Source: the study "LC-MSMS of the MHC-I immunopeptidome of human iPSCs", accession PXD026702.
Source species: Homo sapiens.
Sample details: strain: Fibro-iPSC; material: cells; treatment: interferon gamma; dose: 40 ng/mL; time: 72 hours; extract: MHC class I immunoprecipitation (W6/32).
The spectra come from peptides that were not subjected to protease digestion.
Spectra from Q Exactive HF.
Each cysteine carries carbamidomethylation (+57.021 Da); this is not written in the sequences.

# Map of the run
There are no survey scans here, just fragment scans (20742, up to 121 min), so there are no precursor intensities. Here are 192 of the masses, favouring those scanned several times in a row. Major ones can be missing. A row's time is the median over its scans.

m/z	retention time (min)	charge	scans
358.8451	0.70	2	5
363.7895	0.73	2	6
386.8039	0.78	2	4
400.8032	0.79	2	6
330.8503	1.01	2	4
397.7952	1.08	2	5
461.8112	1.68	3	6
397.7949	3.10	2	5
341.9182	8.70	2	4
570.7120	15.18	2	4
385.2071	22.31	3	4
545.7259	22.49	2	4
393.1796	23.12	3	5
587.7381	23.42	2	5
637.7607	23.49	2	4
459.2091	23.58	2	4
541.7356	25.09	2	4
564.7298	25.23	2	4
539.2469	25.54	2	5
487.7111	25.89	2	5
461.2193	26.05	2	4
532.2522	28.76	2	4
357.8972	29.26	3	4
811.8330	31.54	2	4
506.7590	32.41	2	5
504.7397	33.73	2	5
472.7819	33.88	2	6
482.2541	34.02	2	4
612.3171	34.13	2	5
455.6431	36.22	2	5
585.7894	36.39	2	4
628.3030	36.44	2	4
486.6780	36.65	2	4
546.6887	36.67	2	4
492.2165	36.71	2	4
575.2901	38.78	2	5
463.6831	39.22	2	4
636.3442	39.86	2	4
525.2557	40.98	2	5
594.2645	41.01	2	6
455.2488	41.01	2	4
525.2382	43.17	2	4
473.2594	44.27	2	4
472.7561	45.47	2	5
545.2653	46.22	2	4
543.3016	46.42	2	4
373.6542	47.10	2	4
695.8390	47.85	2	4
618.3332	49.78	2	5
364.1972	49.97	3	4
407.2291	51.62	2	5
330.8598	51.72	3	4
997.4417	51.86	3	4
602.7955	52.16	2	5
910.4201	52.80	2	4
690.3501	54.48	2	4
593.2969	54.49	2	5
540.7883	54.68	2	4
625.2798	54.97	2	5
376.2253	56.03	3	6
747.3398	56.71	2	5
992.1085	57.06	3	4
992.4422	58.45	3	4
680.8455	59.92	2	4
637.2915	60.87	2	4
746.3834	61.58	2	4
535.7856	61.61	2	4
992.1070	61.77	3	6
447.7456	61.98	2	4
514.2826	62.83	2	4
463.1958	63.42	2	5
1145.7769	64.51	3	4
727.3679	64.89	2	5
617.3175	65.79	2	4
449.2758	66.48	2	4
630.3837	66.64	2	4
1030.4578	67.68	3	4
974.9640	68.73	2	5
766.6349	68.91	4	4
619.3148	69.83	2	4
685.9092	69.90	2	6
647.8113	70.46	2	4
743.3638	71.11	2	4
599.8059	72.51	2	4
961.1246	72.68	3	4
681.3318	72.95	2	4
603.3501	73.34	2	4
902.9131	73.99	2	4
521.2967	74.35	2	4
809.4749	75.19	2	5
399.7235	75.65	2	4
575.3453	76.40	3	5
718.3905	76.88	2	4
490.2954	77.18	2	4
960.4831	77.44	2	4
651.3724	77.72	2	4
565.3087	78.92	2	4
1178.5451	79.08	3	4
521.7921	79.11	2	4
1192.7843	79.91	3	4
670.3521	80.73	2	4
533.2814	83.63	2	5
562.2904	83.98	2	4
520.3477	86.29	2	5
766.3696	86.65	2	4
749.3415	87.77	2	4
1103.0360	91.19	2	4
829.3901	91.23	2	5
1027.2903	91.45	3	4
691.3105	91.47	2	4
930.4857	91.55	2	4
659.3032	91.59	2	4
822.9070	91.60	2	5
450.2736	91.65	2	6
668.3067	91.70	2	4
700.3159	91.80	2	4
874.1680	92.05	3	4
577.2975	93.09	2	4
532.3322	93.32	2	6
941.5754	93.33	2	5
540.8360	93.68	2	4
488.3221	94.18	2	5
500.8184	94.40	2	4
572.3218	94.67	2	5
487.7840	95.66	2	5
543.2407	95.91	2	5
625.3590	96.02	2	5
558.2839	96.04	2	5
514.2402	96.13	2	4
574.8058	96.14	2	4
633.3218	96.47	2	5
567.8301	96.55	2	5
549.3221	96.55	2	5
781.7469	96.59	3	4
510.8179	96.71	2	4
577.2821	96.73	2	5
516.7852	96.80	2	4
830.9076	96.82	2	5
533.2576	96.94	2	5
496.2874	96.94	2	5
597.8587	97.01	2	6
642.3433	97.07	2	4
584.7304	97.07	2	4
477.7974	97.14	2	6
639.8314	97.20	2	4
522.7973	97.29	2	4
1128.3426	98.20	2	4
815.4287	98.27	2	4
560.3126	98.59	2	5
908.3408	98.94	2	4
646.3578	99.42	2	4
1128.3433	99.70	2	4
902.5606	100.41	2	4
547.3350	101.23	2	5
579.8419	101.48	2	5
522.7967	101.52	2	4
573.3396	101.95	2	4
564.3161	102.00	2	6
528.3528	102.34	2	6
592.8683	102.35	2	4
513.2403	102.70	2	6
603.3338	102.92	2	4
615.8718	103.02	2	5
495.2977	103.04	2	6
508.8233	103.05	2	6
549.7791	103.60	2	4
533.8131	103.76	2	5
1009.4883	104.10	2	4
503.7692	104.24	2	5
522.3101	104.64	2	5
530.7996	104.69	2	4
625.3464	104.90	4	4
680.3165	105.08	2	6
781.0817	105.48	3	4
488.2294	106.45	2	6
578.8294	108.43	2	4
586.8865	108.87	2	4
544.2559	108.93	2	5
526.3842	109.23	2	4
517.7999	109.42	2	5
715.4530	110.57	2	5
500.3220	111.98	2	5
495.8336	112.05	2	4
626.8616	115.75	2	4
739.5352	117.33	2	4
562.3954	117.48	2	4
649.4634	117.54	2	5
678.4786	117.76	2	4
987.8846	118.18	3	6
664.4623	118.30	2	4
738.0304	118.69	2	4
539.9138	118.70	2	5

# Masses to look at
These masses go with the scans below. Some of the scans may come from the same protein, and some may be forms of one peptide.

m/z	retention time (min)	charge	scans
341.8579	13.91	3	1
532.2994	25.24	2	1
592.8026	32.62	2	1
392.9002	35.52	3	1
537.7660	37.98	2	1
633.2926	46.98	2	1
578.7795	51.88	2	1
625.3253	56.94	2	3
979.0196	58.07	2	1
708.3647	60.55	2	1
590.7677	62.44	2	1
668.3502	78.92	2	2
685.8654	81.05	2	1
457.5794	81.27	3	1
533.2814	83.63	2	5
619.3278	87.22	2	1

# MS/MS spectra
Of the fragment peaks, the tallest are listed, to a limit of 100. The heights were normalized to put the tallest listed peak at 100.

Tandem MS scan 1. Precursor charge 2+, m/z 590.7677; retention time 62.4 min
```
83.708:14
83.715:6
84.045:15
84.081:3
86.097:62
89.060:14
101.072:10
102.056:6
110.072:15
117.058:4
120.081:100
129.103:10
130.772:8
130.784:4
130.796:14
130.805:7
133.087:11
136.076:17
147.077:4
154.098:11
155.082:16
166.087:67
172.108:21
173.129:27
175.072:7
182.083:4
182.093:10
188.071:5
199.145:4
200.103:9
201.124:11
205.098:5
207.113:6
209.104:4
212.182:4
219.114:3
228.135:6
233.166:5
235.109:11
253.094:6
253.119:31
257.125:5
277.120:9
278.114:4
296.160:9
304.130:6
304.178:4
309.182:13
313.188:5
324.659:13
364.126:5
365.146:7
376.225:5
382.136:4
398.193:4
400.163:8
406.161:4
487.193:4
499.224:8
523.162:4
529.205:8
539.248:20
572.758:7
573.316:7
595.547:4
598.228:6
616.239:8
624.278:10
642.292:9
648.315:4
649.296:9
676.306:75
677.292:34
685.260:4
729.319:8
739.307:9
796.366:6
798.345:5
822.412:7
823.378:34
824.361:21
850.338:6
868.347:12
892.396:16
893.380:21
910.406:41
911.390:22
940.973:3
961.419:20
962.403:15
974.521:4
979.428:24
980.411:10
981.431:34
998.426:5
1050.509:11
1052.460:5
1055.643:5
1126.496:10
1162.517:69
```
Potential peptides:
1) QALEDHFSSF (confidence 0.99)
Source protein: RNA-binding protein 3 (RBM3, P98179)
Peak identities: 166.087 y1; 253.119 y2; 624.278 y5; 739.307 y6; 868.347 y7; 981.431 y8; 200.103 b2; 313.188 b3; 235.109 y2-H2O; 850.338 y7-H2O; 182.093 b2-H2O; 296.160 b3-NH3; 539.248 b5-H2O; 676.306 b6-H2O; 677.292 b6-NH3; 823.378 b7-H2O; 824.361 b7-NH3; 910.406 b8-H2O; 911.390 b8-NH3; 998.426 b9-NH3; 499.224 b9-H2O 2+; 101.072 a1; 172.108 a2; 147.077 int SS-CO; 175.072 int SS; 253.094 int DH; 364.126 int EDH-H2O; 382.136 int EDH; 400.163 int DHF; 487.193 int DHFS; 529.205 int EDHF; 84.045 immonium E-H2O; 86.097 immonium L/I; 102.056 immonium E; 110.072 immonium H; 120.081 immonium F

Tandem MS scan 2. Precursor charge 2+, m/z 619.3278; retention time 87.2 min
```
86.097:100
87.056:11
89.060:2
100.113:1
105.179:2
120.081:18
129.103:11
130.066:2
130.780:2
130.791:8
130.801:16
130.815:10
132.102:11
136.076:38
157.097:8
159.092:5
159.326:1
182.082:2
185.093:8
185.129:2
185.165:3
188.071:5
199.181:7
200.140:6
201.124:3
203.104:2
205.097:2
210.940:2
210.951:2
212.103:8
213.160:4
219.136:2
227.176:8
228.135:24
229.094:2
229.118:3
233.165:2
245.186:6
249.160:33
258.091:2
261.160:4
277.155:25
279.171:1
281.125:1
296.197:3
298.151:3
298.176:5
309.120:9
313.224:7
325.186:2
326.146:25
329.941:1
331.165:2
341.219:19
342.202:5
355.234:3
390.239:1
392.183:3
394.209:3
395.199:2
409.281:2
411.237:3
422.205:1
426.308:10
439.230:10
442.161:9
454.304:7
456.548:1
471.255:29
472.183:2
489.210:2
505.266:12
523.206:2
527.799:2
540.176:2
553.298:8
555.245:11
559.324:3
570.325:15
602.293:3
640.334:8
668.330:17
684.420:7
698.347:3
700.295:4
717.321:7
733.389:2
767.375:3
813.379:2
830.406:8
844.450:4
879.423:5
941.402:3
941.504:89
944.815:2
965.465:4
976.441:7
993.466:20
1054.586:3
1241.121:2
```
Potential peptides:
1) YLLDYPNNLL (confidence 0.99)
Source protein: Ankyrin repeat domain-containing protein 17 (ANKRD17, O75179)
Peak identities: 132.102 y1; 245.186 y2; 570.325 y5; 733.389 y6; 277.155 b2; 390.239 b3; 505.266 b4; 668.330 b5; 879.423 b7; 993.466 b8; 227.176 y2-H2O; 341.219 y3-H2O; 342.202 y3-NH3; 553.298 y5-NH3; 830.406 y7-H2O; 976.441 b8-NH3; 249.160 a2; 640.334 a5; 326.146 int PNN; 392.183 int LDY; 439.230 int PNNL; 489.210 int YPNN; 86.097 immonium L/I; 87.056 immonium N; 136.076 immonium Y

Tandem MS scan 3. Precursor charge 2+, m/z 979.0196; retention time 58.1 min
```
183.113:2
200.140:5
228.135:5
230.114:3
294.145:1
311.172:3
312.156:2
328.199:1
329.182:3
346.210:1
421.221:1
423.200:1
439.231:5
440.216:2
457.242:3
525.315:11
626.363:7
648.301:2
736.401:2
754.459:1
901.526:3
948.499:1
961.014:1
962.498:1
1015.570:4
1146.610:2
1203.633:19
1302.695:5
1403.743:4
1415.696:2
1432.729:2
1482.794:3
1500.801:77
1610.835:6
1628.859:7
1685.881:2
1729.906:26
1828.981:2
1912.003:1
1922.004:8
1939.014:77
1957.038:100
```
Potential peptides:
1) QVTQPTVGMNFKTPRGPV (confidence 0.99)
Source protein: Small ribosomal subunit protein eS17 (RPS17, P08708)
Peak identities: 525.315 y5; 626.363 y6; 754.459 y7; 901.526 y8; 1015.570 y9; 1146.610 y10; 1203.633 y11; 1302.695 y12; 1403.743 y13; 1500.801 y14; 1628.859 y15; 1729.906 y16; 1828.981 y17; 228.135 b2; 329.182 b3; 457.242 b4; 1432.729 b13; 1685.881 b15; 1482.794 y14-H2O; 311.172 b3-H2O; 312.156 b3-NH3; 439.231 b4-H2O; 440.216 b4-NH3; 736.401 b7-H2O; 1415.696 b13-NH3; 200.140 a2; 1957.038 p; 230.114 int TQ

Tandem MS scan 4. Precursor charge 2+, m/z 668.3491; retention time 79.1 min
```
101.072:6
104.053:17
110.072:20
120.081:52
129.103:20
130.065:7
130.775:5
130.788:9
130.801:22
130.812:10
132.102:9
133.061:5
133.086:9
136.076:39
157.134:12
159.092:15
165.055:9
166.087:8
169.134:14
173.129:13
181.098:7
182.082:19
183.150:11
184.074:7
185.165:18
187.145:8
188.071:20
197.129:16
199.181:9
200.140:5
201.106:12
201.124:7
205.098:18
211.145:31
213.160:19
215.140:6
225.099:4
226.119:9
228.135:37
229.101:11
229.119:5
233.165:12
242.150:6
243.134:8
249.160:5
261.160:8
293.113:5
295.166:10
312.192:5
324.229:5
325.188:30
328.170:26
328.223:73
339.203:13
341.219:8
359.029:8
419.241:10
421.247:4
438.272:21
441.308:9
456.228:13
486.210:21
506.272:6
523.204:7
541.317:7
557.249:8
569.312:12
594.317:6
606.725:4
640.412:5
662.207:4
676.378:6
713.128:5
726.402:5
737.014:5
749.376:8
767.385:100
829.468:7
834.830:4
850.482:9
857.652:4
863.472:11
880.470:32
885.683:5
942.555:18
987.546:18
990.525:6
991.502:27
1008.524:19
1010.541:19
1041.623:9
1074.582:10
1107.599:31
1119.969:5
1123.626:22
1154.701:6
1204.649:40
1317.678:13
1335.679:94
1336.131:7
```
Potential peptides:
1) MPVQLPLAHSGW (confidence 0.99)
Source protein: DNA-directed RNA polymerase III subunit RPC4 (POLR3D, P05423)
Peak identities: 205.098 y1; 486.210 y4; 557.249 y5; 767.385 y7; 880.470 y8; 1008.524 y9; 1107.599 y10; 1204.649 y11; 229.101 b2; 328.170 b3; 456.228 b4; 569.312 b5; 850.482 b8; 987.546 b9; 1074.582 b10; 749.376 y7-H2O; 990.525 y9-H2O; 991.502 y9-NH3; 594.317 y11-NH3 2+; 201.106 a2; 541.317 a5; 324.229 int LPL; 325.188 int PVQ; 339.203 int QLP; 341.219 int VQL; 419.241 int PLAH; 438.272 int PVQL; 506.272 int PLAHS; 101.072 immonium Q; 104.053 immonium M; 110.072 immonium H; 159.092 immonium W

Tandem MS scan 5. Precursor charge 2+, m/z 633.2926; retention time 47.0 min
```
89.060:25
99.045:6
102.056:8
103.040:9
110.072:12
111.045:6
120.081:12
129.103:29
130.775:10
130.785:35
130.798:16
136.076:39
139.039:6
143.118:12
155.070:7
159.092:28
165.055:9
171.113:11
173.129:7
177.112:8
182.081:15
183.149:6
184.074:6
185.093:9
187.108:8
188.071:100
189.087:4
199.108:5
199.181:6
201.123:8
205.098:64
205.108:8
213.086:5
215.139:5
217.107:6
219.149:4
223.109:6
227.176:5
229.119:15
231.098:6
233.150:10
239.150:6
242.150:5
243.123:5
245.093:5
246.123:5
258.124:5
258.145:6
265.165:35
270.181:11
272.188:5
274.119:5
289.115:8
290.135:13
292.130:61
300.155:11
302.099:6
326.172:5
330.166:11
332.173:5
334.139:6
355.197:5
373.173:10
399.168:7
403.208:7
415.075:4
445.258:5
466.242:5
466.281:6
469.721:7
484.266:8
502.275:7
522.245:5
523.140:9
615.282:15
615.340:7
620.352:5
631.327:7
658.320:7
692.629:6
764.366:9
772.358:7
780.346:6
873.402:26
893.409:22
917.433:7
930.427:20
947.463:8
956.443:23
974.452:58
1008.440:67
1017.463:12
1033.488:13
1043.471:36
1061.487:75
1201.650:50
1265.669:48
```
Potential peptides:
1) SGIDERGGTTSW (confidence 0.99)
Source protein: Transcription factor 12 (TCF12, Q99081)
Peak identities: 205.098 y1; 292.130 y2; 764.366 y7; 893.409 y8; 1008.440 y9; 258.145 b3; 373.173 b4; 658.320 b6; 772.358 b8; 873.402 b9; 974.452 b10; 1061.487 b11; 274.119 y2-H2O; 956.443 b10-H2O; 1043.471 b11-H2O; 522.245 b11-H2O 2+; 1033.488 a11; 290.135 int TTS; 102.056 immonium E; 159.092 immonium W

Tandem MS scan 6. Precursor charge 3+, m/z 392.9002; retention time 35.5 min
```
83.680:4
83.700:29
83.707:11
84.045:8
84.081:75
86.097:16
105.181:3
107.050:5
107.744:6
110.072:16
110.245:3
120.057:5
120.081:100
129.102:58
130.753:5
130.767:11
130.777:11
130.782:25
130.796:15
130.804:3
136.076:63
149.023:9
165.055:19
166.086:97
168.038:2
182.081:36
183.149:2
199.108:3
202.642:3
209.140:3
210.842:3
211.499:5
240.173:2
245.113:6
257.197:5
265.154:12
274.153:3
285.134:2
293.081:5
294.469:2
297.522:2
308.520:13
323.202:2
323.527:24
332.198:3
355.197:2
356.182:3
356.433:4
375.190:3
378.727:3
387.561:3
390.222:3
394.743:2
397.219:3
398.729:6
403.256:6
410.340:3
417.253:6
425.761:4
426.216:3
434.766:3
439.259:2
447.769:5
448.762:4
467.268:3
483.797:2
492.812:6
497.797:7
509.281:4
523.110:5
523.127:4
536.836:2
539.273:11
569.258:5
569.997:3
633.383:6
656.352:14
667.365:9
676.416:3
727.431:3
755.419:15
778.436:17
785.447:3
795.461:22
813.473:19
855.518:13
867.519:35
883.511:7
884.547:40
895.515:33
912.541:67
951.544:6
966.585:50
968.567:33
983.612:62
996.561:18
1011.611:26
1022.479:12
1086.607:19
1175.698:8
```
Potential peptides:
1) KKFSGKHVVF (confidence 0.95)
Source protein: Small ribosomal subunit protein eS7 (RPS7, P62081)
Peak identities: 166.086 y1; 265.154 y2; 257.197 b2; 129.102 b2 2+; 676.416 b6; 813.473 b7; 912.541 b8; 1011.611 b9; 755.419 y7-H2O; 240.173 b2-NH3; 795.461 b7-H2O; 398.729 b7-NH3 2+; 895.515 b8-NH3; 447.769 b8-H2O 2+; 497.797 b9-NH3 2+; 884.547 a8; 983.612 a9; 84.081 immonium K-NH3; 110.072 immonium H; 120.081 immonium F

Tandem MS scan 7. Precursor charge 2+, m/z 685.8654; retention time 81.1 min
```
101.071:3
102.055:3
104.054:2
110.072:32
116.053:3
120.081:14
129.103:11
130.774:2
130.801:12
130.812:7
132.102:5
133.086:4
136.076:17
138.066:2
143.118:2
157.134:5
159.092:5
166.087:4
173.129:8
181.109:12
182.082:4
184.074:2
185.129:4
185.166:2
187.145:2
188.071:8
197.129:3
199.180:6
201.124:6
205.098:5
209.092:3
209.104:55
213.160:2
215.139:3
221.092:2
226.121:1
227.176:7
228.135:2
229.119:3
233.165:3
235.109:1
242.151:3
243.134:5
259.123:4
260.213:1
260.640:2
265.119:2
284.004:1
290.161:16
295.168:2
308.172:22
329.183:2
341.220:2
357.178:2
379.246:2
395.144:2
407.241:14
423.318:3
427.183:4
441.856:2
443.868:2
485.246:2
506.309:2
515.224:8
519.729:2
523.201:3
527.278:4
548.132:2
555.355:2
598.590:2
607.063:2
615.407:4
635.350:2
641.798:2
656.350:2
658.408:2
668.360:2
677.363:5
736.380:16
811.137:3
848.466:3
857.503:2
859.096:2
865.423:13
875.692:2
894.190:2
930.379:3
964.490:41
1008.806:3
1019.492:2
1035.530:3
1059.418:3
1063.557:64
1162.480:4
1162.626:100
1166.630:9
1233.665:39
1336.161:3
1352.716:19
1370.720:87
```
Potential peptides:
1) HAVVVEFRDLW (confidence 0.99)
Source protein: Protein arginine N-methyltransferase 7 (PRMT7, Q9NVM4)
Peak identities: 205.098 y1; 736.380 y5; 865.423 y6; 964.490 y7; 1063.557 y8; 1162.626 y9; 1233.665 y10; 209.104 b2; 308.172 b3; 407.241 b4; 506.309 b5; 635.350 b6; 527.278 b9 2+; 1166.630 b10; 290.161 b3-H2O; 1035.530 b9-H2O; 181.109 a2; 379.246 a4; 1370.720 p; 201.124 int VE-CO; 229.119 int VE; 102.055 immonium E; 110.072 immonium H; 120.081 immonium F; 159.092 immonium W

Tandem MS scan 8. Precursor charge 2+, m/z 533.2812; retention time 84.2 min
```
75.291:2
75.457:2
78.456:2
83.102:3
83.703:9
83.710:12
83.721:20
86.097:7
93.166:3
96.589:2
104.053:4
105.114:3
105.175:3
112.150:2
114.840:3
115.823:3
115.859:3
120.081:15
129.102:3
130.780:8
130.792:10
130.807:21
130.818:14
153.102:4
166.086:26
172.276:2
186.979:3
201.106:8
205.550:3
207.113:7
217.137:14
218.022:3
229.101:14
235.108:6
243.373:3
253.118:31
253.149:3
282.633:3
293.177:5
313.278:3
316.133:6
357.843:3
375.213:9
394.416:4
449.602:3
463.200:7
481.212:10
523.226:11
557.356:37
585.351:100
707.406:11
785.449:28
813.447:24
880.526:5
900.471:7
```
Potential peptides:
1) RAFPLPMSF (confidence 0.99)
Source protein: Sedoheptulokinase (SHPK, Q9UHJ6)
Peak identities: 166.086 y1; 253.118 y2; 481.212 y4; 375.213 b3; 585.351 b5; 293.177 b5 2+; 813.447 b7; 900.471 b8; 235.108 y2-H2O; 463.200 y4-H2O; 557.356 a5; 785.449 a7; 201.106 int PM-CO; 229.101 int PM; 316.133 int PMS; 86.097 immonium L/I; 104.053 immonium M; 120.081 immonium F

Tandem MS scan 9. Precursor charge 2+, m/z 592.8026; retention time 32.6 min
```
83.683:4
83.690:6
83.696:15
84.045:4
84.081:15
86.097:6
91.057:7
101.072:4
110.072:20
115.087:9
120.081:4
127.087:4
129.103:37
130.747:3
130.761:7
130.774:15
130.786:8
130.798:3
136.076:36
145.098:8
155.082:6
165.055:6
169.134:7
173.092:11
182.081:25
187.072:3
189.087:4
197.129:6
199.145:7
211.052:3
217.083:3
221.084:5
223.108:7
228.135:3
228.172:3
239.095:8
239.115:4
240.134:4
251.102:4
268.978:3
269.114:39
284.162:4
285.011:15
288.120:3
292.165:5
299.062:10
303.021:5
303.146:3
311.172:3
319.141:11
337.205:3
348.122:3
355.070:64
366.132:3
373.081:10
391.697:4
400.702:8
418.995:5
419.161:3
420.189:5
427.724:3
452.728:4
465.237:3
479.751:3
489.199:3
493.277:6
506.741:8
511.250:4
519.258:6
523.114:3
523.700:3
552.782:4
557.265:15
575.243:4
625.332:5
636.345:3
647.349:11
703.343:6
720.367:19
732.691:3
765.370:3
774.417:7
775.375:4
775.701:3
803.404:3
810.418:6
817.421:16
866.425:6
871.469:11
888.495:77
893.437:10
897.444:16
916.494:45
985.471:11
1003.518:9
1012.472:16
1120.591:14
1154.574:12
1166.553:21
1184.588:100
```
Potential peptides:
1) YKKGENPVSY (confidence 0.98)
Source protein: Thioredoxin domain-containing protein 16 (TXNDC16, Q9P2K2)
Peak identities: 182.081 y1; 269.114 y2; 465.237 y4; 893.437 y8; 292.165 b2; 720.367 b6; 817.421 b7; 916.494 b8; 1003.518 b9; 251.102 y2-H2O; 703.343 b6-NH3; 400.702 b7-NH3 2+; 888.495 a8; 1184.588 p; 284.162 int PVS; 311.172 int NPV; 84.045 immonium E-H2O; 84.081 immonium K-NH3; 136.076 immonium Y
Probably mixed in: ATDSYKVTHY, charge 2, m/z 592.78; its peaks: 173.092 b2; 288.120 b3; 319.141 y2; 420.189 y3; 519.258 y4; 647.349 y5; 810.418 y6; 866.425 b8; 897.444 y7; 1012.472 y8

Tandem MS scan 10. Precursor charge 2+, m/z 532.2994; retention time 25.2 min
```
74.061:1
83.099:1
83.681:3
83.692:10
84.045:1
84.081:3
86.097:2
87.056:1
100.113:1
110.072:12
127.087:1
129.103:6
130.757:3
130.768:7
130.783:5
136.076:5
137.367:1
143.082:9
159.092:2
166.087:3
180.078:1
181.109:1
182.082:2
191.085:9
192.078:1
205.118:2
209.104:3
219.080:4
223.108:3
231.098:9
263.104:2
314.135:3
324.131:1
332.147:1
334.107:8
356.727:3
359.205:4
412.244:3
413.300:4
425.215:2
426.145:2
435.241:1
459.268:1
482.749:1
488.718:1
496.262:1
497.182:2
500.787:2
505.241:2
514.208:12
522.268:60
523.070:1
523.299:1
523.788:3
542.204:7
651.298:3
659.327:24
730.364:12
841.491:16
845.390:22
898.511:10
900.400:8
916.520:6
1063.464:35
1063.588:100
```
Potential peptides:
1) RKKPTTEGF (confidence 0.90)
Source protein: Protein ENL (MLLT1, Q03111)
Peak identities: 166.087 y1; 223.108 y2; 651.298 y6; 413.300 b3; 356.727 b6 2+; 841.491 b7; 898.511 b8; 412.244 b7-H2O 2+; 523.299 p-H2O 2+; 523.788 p-NH3 2+; 1063.588 p; 74.061 immonium T; 84.045 immonium E-H2O; 84.081 immonium K-NH3
Probably mixed in: SMDAHPSRY, charge 2, m/z 532.24; its peaks: 182.082 y1; 219.080 b2; 334.107 b3; 425.215 y3; 522.268 y4; 542.204 b5; 659.327 y5; 730.364 y6; 845.390 y7

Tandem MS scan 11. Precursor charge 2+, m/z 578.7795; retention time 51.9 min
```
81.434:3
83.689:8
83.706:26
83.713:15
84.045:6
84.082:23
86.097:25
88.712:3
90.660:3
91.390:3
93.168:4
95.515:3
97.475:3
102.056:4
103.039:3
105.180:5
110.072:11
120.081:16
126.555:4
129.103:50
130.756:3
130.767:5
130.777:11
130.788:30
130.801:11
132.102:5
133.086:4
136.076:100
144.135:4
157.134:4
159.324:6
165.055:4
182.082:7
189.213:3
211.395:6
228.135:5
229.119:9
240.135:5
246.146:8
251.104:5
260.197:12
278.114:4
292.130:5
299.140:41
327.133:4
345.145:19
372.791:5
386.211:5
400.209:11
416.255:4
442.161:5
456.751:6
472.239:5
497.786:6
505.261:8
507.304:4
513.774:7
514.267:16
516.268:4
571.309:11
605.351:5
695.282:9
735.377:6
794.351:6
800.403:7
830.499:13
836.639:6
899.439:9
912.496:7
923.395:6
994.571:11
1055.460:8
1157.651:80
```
Potential peptides: unidentified

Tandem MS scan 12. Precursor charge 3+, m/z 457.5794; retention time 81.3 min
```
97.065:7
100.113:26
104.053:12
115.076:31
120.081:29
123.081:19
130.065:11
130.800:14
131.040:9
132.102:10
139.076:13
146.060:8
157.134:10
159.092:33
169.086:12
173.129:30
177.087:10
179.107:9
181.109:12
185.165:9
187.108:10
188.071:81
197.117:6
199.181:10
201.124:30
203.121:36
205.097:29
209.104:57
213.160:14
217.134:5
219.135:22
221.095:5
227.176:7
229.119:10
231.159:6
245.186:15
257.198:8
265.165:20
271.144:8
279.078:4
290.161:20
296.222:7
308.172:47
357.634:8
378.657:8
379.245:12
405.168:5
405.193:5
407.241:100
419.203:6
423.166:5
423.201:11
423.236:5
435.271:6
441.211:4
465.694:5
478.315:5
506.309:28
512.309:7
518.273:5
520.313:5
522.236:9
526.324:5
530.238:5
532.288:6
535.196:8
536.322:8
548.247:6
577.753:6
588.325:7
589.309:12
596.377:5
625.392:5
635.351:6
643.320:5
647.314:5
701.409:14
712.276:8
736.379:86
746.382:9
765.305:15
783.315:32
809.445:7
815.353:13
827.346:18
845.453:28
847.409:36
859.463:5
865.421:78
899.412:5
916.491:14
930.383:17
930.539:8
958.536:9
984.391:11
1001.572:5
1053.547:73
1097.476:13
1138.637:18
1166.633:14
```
Same neutral mass as scan 7, in a different charge state and at about the same time. Recurring here: that scan's b3, b4, b5, b6, b10, y1, y5 and y6.
Potential peptides:
1) HAVVVEFRDLW (confidence 0.99)
Source protein: Protein arginine N-methyltransferase 7 (PRMT7, Q9NVM4)
Peak identities: 205.097 y1; 589.309 y4; 736.379 y5; 865.421 y6; 532.288 y8 2+; 209.104 b2; 308.172 b3; 407.241 b4; 506.309 b5; 635.351 b6; 1053.547 b9; 1166.633 b10; 847.409 y6-H2O; 290.161 b3-H2O; 518.273 b9-H2O 2+; 181.109 a2; 379.245 a4; 478.315 a5; 1138.637 a10; 201.124 int VE-CO; 229.119 int VE; 419.203 int FRD; 548.247 int EFRD; 120.081 immonium F; 159.092 immonium W

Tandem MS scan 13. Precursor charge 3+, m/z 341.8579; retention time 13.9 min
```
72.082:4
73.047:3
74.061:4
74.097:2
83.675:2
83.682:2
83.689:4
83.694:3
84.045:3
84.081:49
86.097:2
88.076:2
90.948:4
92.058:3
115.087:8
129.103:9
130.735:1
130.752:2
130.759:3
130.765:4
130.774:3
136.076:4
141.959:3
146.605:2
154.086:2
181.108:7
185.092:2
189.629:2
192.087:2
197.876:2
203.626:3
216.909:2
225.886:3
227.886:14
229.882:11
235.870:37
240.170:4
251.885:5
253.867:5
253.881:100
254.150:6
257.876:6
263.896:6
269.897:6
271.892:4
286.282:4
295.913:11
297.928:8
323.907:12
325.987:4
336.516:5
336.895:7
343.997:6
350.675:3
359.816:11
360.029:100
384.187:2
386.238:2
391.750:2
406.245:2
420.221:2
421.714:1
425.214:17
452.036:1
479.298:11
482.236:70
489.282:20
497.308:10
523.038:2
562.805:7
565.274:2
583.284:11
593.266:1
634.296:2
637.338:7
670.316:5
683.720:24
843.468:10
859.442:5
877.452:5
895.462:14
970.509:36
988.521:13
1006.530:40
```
Potential peptides:
1) KKPSTGSRY (confidence 0.99)
Source protein: Condensin complex subunit 1 (NCAPD2, Q15021)
Peak identities: 425.214 y3; 482.236 y4; 583.284 y5; 670.316 y6; 384.187 y7 2+; 895.462 y8; 129.103 b2 2+; 565.274 y5-H2O; 877.452 y8-H2O; 240.170 b2-NH3; 74.061 immonium T; 84.081 immonium K-NH3; 136.076 immonium Y

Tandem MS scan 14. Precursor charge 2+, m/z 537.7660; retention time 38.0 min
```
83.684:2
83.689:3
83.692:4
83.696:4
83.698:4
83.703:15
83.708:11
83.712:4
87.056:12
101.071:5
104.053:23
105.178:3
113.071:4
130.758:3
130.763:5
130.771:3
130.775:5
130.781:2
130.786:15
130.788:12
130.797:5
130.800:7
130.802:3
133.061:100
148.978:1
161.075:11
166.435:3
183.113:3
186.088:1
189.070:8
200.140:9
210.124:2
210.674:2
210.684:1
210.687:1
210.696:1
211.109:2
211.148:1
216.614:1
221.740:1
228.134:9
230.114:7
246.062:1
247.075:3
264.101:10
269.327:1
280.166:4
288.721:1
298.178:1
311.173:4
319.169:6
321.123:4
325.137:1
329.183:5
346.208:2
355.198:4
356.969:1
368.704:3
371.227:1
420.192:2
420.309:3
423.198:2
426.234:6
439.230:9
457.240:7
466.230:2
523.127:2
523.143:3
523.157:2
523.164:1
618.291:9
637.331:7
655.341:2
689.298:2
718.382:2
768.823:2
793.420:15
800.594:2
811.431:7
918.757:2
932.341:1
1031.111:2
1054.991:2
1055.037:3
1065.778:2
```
Relative to scan 3, the neutral mass is about 882.51 Da lighter. The peaks in common include that scan's b2, b3 and b4. Moved by the same mass: that scan's y9 to 133.061 (y1 here), y10 to 264.101 (y2 here), y11 to 321.123 (y3 here), y12 to 420.192 (y4 here), y14 to 618.291 (y6 here).
Potential peptides:
1) QVTQPTVGMN (confidence 0.99)
Source protein: Small ribosomal subunit protein eS17 (RPS17, P08708)
Peak identities: 133.061 y1; 264.101 y2; 321.123 y3; 420.192 y4; 618.291 y6; 228.134 b2; 329.183 b3; 457.240 b4; 655.341 b6; 811.431 b8; 247.075 y2-NH3; 210.124 b2-H2O; 211.109 b2-NH3; 311.173 b3-H2O; 439.230 b4-H2O; 637.331 b6-H2O; 793.420 b8-H2O; 101.071 a1; 200.140 a2; 161.075 int GM-CO; 189.070 int GM; 230.114 int TQ; 280.166 int PTV-H2O; 298.178 int PTV; 355.198 int PTVG; 426.234 int VTQP; 87.056 immonium N; 104.053 immonium M

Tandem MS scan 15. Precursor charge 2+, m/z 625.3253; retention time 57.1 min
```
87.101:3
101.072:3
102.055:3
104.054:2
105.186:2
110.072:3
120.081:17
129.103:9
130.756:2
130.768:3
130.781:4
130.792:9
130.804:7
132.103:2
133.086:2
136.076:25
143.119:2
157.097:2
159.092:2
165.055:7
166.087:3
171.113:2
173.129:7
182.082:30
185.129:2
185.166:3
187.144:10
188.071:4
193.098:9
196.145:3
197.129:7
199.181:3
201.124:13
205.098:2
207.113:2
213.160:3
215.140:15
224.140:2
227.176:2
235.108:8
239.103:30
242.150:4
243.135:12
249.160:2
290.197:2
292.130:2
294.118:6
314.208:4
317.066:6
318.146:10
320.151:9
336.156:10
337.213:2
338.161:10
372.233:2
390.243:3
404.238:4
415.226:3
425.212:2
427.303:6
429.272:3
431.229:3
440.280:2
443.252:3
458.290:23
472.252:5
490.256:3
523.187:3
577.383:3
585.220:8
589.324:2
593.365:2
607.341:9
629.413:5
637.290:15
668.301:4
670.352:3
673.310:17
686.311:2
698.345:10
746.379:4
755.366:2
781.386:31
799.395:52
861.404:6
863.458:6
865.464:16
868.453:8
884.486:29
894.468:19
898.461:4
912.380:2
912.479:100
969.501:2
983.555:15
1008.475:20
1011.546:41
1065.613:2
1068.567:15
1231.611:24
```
Potential peptides:
1) LSRDPETLVGY (confidence 0.99)
Source protein: Fatty acid synthase (FASN, P49327)
Peak identities: 182.082 y1; 239.103 y2; 201.124 b2; 472.252 b4; 698.345 b6; 799.395 b7; 912.479 b8; 1011.546 b9; 1068.567 b10; 781.386 b7-H2O; 894.468 b8-H2O; 173.129 a2; 670.352 a6; 884.486 a8; 983.555 a9; 129.103 int VG-CO; 157.097 int VG; 185.166 int LV-CO; 187.144 int TL-CO; 197.129 int TL-H2O; 213.160 int LV; 215.140 int TL; 314.208 int TLV; 443.252 int ETLV; 102.055 immonium E; 136.076 immonium Y

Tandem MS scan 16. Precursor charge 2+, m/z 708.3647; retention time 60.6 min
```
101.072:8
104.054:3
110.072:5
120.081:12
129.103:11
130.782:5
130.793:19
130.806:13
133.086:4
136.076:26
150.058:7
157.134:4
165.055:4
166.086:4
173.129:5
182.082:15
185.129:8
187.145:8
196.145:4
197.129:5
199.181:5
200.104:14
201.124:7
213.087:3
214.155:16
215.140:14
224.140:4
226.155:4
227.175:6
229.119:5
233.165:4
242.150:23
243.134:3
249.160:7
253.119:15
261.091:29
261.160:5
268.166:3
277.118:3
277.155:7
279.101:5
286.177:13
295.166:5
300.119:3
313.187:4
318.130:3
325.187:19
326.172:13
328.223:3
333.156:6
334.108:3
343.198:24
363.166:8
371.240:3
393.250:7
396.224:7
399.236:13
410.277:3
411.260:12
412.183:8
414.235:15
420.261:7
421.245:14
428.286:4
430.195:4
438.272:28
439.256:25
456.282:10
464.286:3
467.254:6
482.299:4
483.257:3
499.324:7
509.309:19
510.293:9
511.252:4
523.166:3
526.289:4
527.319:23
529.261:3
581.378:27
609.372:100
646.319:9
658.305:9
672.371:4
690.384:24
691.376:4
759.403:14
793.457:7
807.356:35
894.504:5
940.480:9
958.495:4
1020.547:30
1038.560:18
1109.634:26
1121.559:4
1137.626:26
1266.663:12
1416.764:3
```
Potential peptides:
1) REIPIPSTGSVEM (confidence 0.98)
Source protein: Kunitz-type protease inhibitor 1 (SPINT1, O43278)
Peak identities: 150.058 y1; 279.101 y2; 807.356 y8; 399.236 b3; 609.372 b5; 793.457 b7; 894.504 b8; 1038.560 b10; 1137.626 b11; 1266.663 b12; 261.091 y2-H2O; 1020.547 b10-H2O; 371.240 a3; 581.378 a5; 1109.634 a11; 430.195 int PSTGS; 529.261 int PSTGSV; 104.054 immonium M

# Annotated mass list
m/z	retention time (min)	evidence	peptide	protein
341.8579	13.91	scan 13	KKPSTGSRY	NCAPD2
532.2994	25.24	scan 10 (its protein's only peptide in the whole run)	RKKPTTEGF	MLLT1 (rests on one peptide)
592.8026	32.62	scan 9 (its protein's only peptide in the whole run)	YKKGENPVSY	TXNDC16 (rests on one peptide)
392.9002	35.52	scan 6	KKFSGKHVVF	RPS7
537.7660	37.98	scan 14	QVTQPTVGMN	RPS17
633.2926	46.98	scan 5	SGIDERGGTTSW	TCF12
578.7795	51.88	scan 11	unknown	-
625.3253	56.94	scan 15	LSRDPETLVGY	FASN
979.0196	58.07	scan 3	QVTQPTVGMNFKTPRGPV	RPS17
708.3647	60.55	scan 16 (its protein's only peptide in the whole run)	REIPIPSTGSVEM	SPINT1 (rests on one peptide)
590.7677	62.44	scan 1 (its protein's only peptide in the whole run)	QALEDHFSSF	RBM3 (rests on one peptide)
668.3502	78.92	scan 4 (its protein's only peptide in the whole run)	MPVQLPLAHSGW	POLR3D (rests on one peptide)
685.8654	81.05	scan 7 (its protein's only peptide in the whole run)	HAVVVEFRDLW	PRMT7 (rests on one peptide)
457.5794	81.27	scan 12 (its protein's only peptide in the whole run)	HAVVVEFRDLW	PRMT7 (rests on one peptide)
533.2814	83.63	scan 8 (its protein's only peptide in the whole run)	RAFPLPMSF	SHPK (rests on one peptide)
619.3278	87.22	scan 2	YLLDYPNNLL	ANKRD17

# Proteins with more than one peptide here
- Scans 3 and 14: 2 peptides of Small ribosomal subunit protein eS17 (RPS17, P08708). These scans cover residues 118-135 of its 135 residues.